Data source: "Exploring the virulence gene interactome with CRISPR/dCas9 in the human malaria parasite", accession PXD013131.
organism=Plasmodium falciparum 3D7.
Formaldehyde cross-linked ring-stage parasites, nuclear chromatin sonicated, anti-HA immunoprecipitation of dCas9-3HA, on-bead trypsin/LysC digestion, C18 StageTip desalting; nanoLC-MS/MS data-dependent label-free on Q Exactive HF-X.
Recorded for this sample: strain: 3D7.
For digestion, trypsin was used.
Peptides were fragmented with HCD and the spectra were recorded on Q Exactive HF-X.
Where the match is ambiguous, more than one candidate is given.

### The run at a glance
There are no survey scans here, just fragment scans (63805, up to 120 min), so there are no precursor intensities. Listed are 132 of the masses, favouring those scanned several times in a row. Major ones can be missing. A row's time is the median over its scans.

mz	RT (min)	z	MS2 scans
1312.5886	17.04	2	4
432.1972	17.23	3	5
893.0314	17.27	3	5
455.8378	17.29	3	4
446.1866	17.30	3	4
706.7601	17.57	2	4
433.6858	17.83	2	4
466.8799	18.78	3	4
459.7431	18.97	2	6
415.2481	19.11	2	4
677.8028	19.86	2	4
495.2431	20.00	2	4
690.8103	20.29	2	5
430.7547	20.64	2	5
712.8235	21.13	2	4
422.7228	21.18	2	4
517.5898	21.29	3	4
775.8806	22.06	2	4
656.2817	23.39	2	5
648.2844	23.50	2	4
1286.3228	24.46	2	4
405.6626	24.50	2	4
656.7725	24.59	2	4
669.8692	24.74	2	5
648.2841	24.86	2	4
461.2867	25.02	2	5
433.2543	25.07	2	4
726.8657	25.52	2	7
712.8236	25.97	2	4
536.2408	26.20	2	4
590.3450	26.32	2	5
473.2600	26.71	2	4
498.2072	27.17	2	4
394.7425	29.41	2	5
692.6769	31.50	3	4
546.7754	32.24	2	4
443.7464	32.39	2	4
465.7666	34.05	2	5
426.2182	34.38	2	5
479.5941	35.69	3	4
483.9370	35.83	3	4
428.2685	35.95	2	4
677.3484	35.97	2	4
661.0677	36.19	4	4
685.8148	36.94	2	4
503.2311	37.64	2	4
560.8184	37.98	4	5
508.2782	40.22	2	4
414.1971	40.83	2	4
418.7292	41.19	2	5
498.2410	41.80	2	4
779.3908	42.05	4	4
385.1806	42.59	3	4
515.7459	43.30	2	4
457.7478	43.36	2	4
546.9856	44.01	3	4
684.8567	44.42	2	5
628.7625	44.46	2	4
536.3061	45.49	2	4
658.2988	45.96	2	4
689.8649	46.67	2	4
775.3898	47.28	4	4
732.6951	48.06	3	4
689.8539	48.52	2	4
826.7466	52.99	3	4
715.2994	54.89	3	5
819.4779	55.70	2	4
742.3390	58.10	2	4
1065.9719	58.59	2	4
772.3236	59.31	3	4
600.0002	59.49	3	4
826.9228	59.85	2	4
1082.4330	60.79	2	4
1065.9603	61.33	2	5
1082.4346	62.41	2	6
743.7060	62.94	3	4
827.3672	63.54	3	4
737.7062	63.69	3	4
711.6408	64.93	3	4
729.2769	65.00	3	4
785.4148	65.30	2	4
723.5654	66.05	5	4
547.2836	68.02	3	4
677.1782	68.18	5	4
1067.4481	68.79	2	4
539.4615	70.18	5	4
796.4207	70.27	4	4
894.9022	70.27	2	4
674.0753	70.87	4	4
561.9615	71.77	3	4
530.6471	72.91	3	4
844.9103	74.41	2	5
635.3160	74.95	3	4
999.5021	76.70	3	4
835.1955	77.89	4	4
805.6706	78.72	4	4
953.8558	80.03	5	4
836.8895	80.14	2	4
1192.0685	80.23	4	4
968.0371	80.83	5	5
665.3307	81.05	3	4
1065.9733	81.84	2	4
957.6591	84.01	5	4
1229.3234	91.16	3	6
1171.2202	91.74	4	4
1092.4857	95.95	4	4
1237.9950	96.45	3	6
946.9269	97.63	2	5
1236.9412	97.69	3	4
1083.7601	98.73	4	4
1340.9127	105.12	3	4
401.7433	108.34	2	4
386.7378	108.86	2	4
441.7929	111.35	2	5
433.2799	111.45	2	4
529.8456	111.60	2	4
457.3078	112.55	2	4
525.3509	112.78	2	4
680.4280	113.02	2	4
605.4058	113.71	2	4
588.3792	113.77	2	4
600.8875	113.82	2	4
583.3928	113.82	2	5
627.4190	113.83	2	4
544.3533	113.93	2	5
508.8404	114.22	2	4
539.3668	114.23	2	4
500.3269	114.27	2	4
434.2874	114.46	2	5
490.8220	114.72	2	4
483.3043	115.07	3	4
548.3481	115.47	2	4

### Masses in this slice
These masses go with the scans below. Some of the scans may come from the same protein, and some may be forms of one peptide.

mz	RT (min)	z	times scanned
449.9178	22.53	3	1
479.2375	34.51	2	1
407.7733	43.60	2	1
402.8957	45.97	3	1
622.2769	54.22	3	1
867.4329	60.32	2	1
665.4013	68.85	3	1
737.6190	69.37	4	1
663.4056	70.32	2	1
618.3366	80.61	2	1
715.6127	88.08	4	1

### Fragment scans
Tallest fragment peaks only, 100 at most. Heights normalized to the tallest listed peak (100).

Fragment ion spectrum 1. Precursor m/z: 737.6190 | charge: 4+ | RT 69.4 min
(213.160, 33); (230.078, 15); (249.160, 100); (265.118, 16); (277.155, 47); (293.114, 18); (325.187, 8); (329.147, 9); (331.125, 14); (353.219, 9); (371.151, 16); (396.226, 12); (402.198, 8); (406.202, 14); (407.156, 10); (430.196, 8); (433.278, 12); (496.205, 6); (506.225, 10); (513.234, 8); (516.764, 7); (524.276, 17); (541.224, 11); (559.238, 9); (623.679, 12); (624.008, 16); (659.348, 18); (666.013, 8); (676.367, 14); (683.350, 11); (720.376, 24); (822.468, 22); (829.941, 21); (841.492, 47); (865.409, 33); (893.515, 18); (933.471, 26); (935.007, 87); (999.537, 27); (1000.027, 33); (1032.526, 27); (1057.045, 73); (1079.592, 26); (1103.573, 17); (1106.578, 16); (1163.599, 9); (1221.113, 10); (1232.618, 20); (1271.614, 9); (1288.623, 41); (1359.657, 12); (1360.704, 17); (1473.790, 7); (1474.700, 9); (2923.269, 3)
Best candidate: IYETDNVDEPLNAIKEAVEQNESAKK 99%
Source protein: Hexose transporter 1 (HT1, Q7KWJ5)
Peak identities: 230.078: internal DN; 249.160: a2; 265.118: internal YE-CO; 277.155: b2; 293.114: internal YE; 325.187: internal PLN; 329.147: internal DNV; 331.125: internal TDN; 396.226: internal PLNA; 406.202: b3; 430.196: internal TDNV; 433.278: y4; 516.764: y9 2+; 623.679: y17 3+; 624.008: y17 3+ isotope; 659.348: y6-NH3; 676.367: y6; 829.941: y15 2+; 933.471: y8; 935.007: y17 2+; 999.537: y18 2+; 1032.526: y9; 1057.045: y19 2+; 1103.573: y10; 1106.578: y20 2+; 1163.599: y21 2+; 1221.113: y22 2+; 1232.618: y11; 1360.704: y12; 1473.790: y13

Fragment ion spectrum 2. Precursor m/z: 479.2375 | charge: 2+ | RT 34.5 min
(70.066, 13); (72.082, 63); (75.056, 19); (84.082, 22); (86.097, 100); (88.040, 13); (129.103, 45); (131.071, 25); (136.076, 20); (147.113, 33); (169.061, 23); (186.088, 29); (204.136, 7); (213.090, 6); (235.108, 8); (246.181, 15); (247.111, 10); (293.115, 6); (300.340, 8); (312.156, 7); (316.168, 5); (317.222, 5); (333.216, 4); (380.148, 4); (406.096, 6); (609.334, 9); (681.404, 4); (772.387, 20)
Best candidate: GQYESFVK 75%
Source protein: Uncharacterized protein (PF3D7_0908400, Q8I367), if the peptide is right
Peak identities: 72.082: V immonium; 84.082: K-NH3 immonium; 129.103: y1-H2O; 136.076: Y immonium; 147.113: y1; 169.061: b2-NH3; 186.088: b2; 235.108: internal SF; 246.181: y2; 293.115: internal YE; 380.148: internal YES; 609.334: y5; 772.387: y6

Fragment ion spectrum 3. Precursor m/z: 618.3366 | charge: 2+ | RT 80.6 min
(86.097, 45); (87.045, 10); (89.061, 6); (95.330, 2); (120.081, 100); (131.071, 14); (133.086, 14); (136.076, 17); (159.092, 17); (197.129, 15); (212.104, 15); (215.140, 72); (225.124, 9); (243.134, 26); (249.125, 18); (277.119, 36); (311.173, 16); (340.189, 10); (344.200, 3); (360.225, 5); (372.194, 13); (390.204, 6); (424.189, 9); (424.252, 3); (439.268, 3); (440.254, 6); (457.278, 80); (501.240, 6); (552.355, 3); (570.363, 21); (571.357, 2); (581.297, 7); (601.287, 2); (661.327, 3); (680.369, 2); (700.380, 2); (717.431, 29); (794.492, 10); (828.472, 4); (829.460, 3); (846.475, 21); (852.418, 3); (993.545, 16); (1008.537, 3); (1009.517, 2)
Best candidate: ELFEFLPNVK 99%
Source protein: Acidic leucine-rich nuclear phosphoprotein 32-related protein (PF14_0257, Q8ILI6)
Peak identities: 86.097: L/I immonium; 120.081: F immonium; 212.104: internal PN; 215.140: a2; 225.124: b2-H2O; 243.134: b2; 249.125: internal FE-CO; 277.119: internal FE; 311.173: internal PNV; 360.225: y3; 372.194: b3-H2O; 390.204: b3; 424.189: internal FEF; 439.268: y4-H2O; 440.254: y4-NH3; 457.278: y4; 501.240: b4-H2O; 570.363: y5; 717.431: y6; 828.472: y7-H2O; 846.475: y7; 993.545: y8

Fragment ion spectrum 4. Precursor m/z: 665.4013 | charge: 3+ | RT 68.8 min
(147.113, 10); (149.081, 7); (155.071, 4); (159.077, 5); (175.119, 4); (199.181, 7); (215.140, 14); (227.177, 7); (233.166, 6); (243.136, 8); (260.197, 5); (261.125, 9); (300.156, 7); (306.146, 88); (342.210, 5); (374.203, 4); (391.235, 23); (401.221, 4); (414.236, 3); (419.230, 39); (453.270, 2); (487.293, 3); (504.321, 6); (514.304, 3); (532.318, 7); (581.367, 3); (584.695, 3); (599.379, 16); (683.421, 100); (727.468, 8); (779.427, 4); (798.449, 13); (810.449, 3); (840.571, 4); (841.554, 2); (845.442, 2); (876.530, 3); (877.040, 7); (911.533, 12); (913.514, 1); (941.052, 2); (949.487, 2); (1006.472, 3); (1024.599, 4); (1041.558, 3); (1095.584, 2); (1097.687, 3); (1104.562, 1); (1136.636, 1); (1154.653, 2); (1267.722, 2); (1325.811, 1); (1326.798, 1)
Best candidate: LEGIQKDIGSLLKPEILK 99%
Source protein: 60S ribosomal protein L6, putative (PF3D7_1338200, A0A5K1K8V8)
Peak identities: 147.113: y1; 215.140: a2; 243.136: b2; 260.197: y2; 300.156: b3; 581.367: y5-H2O; 584.695: y16 3+; 599.379: y5; 727.468: y6; 840.571: y7; 876.530: y16 2+; 941.052: y17 2+; 1041.558: b10; 1097.687: y10; 1136.636: b11-H2O; 1154.653: b11; 1267.722: b12; 1325.811: y12

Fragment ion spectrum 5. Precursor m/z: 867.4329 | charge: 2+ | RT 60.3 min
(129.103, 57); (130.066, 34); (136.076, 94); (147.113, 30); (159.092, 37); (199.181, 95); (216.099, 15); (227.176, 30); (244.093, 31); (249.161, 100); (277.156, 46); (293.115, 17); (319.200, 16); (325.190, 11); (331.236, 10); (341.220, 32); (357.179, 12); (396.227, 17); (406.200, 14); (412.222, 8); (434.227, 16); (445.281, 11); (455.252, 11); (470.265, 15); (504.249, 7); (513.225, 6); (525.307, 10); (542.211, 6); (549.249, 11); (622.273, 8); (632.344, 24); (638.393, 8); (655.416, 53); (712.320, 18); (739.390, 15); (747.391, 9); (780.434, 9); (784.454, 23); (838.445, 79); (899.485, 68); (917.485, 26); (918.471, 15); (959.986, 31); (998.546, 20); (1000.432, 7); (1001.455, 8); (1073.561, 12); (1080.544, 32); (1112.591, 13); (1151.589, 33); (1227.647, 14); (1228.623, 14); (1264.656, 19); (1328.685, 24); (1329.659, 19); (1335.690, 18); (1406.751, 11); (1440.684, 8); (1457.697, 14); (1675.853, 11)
Relative to scan 1, the neutral mass is about 1213.60 Da lighter. The peaks in common include that scan's b2 and b3. Moved by the same mass: that scan's y12 to 147.113 (y1 here).
Best candidate: IYETDNVDEPLNAIK 99%
Source protein: Hexose transporter 1 (HT1, Q7KWJ5)
Peak identities: 129.103: y1-H2O; 136.076: Y immonium; 147.113: y1; 249.161: a2; 277.156: b2; 325.190: internal PLN; 331.236: y3; 396.227: internal PLNA; 406.200: b3; 445.281: y4; 622.273: b5; 638.393: y6-NH3; 655.416: y6; 784.454: y7; 899.485: y8; 998.546: y9; 1112.591: y10; 1328.685: y12; 1440.684: y13-NH3; 1457.697: y13

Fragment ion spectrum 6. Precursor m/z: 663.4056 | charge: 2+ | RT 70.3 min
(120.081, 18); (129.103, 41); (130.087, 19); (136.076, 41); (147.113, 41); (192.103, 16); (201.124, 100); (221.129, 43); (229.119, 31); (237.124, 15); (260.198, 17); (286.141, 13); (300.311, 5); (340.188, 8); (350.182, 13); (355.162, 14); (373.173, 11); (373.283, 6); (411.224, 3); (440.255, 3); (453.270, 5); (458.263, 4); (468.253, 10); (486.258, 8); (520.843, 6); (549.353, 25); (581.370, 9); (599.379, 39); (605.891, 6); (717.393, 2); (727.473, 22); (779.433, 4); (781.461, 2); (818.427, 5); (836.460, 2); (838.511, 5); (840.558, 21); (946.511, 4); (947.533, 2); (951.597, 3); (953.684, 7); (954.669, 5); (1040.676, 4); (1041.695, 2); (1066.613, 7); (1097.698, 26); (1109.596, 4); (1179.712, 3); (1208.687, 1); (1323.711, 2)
Relative to scan 4, the neutral mass is about 668.39 Da lighter. Shared peaks include scan 4's y1, y2, y5, y6, y7 and y10. Shifted by that mass: that scan's b10 to 373.173 (b4 here), b11 to 486.258 (b5 here).
Best candidate: DIGSLLKPEILK 99%
Source protein: 60S ribosomal protein L6, putative (PF3D7_1338200, A0A5K1K8V8)
Peak identities: 129.103: y1-H2O; 130.087: y1-NH3; 147.113: y1; 201.124: a2; 229.119: b2; 260.198: y2; 286.141: b3; 340.188: internal PEI; 355.162: b4-H2O; 373.173: b4; 373.283: y3; 453.270: internal PEIL; 458.263: a5; 486.258: b5; 520.843: y9 2+; 549.353: y10 2+; 581.370: y5-H2O; 599.379: y5; 605.891: y11 2+; 727.473: y6; 840.558: y7; 1040.676: y9; 1066.613: b10; 1097.698: y10; 1179.712: b11

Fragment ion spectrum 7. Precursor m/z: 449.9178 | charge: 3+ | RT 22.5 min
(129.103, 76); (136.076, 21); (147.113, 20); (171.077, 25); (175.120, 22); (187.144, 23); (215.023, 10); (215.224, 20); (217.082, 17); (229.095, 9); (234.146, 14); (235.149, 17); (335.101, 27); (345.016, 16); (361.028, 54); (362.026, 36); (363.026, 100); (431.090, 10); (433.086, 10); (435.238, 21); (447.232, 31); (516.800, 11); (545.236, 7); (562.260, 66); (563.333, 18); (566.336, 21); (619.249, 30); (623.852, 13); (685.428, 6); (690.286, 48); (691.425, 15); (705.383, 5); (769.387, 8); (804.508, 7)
Best candidate: TDVNNLKKPYR 99%
Source protein: Signal recognition particle subunit SRP68 (PF3D7_0621900, C6KT56)
Peak identities: 136.076: Y immonium; 175.120: y1; 217.082: b2; 435.238: y3; 516.800: y8 2+; 563.333: y4; 566.336: y9 2+; 623.852: y10 2+; 691.425: y5; 804.508: y6

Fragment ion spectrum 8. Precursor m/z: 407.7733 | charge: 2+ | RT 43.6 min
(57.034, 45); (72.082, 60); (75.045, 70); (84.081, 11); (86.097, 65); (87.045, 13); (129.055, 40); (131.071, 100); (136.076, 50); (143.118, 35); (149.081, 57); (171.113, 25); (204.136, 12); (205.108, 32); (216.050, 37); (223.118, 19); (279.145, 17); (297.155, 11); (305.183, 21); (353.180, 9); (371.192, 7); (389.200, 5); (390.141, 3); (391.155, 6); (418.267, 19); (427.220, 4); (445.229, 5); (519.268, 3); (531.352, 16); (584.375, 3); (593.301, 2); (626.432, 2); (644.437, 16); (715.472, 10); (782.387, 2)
Best candidate: VAIILTGK 99%
Source protein: 60S ribosomal protein L6, putative (PF3D7_1338200, A0A5K1K8V8)
Peak identities: 72.082: V immonium; 84.081: K-NH3 immonium; 86.097: L/I immonium; 143.118: a2; 171.113: b2; 204.136: y2; 305.183: y3; 418.267: y4; 531.352: y5; 626.432: y6-H2O; 644.437: y6; 715.472: y7

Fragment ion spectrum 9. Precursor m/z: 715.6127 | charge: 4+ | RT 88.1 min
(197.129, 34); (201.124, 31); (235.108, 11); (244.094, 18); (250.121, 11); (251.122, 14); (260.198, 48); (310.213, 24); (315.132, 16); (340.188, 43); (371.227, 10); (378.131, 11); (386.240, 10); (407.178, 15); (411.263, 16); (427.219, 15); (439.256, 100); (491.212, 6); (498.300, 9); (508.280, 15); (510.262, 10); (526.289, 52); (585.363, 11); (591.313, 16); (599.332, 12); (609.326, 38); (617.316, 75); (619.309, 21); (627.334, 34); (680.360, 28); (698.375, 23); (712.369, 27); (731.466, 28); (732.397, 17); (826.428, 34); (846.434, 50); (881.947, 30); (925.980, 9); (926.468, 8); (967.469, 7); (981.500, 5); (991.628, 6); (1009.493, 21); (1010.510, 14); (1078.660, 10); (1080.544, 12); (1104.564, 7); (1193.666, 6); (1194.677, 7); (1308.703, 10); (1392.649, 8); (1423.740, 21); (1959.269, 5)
Best candidate: LKDDFLNYAQDIDDDSFIKTLEIK 99%
Source protein: 60S ribosomal protein L6, putative (PF3D7_1338200, A0A5K1K8V8)
Peak identities: 260.198: y2; 315.132: internal AQD; 340.188: b3-NH3; 371.227: y3-H2O; 378.131: internal DDF; 491.212: internal DDFL; 585.363: y5-H2O; 591.313: a5; 619.309: b5; 712.369: y12 2+; 731.466: y6; 732.397: b6; 826.428: y14 2+; 846.434: b7; 881.947: y15-NH3 2+; 925.980: y16 2+; 981.500: a8; 991.628: y8; 1009.493: b8; 1078.660: y9; 1080.544: b9; 1193.666: y10; 1194.677: y10 isotope; 1308.703: y11; 1423.740: y12

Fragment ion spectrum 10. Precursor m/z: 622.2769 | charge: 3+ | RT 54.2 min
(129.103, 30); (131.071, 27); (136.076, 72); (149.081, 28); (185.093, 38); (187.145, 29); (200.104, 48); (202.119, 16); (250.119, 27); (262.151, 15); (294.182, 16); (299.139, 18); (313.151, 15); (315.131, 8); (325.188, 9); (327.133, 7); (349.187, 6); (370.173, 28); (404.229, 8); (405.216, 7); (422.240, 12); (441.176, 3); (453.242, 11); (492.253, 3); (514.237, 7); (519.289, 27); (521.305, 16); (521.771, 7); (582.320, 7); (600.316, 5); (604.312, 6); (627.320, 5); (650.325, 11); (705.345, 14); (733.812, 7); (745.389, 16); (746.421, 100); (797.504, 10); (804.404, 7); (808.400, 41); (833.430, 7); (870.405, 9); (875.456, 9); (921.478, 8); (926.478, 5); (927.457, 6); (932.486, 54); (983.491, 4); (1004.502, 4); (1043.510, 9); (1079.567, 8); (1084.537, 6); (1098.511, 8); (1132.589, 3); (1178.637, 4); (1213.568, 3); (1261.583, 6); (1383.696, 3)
Best candidate: NYYYYDINELHDSR 99%
Source protein: Aconitate hydratase (PF3D7_1342100, Q8IDR8)
Peak identities: 136.076: Y immonium; 250.119: a2; 262.151: y2; 370.173: y6-NH3 2+; 441.176: b3; 492.253: y8 2+; 514.237: y4; 627.320: y5; 870.405: y7; 983.491: y8; 1098.511: y9; 1261.583: y10

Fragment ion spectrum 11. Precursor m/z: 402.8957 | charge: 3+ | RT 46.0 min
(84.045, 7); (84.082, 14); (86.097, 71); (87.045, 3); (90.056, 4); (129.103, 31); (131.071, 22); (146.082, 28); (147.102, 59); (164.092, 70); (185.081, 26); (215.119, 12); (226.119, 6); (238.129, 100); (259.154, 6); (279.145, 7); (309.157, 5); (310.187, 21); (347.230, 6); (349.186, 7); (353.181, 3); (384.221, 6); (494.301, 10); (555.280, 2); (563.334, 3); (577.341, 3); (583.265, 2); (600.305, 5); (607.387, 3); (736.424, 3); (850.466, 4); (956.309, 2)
Best candidate: IDKNEIFSIK 99%
Source protein: Uncharacterized protein (PF3D7_0908400, Q8I367)
Peak identities: 84.045: E-H2O immonium; 84.082: K-NH3 immonium; 86.097: L/I immonium; 129.103: y1-H2O; 347.230: y3; 494.301: y4; 583.265: b5-NH3; 600.305: b5; 607.387: y5; 736.424: y6; 850.466: y7

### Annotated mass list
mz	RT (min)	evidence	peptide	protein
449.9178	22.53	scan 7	TDVNNLKKPYR	Signal recognition particle subunit SRP68 (C6KT56)
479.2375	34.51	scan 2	GQYESFVK (uncertain)	Uncharacterized protein (Q8I367), if the peptide is right
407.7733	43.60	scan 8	VAIILTGK	60S ribosomal protein L6, putative (A0A5K1K8V8)
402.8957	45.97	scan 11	IDKNEIFSIK	Uncharacterized protein (Q8I367)
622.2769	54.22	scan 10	NYYYYDINELHDSR	Aconitate hydratase (Q8IDR8)
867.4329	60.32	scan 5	IYETDNVDEPLNAIK	HT1
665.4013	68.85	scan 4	LEGIQKDIGSLLKPEILK	60S ribosomal protein L6, putative (A0A5K1K8V8)
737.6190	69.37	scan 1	IYETDNVDEPLNAIKEAVEQNESAKK	HT1
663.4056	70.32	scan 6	DIGSLLKPEILK	60S ribosomal protein L6, putative (A0A5K1K8V8)
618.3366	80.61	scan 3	ELFEFLPNVK	PF14_0257
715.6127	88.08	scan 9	LKDDFLNYAQDIDDDSFIKTLEIK	60S ribosomal protein L6, putative (A0A5K1K8V8)

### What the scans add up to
- Scans 1 and 5: 2 peptides of Hexose transporter 1 (HT1, Q7KWJ5). These scans cover residues 252-277 of its 504 residues.
- Scans 4, 6, 8 and 9: 4 peptides of 60S ribosomal protein L6, putative (PF3D7_1338200, A0A5K1K8V8). These scans cover residues 59-66, 120-143 and 179-196 of its 221 residues.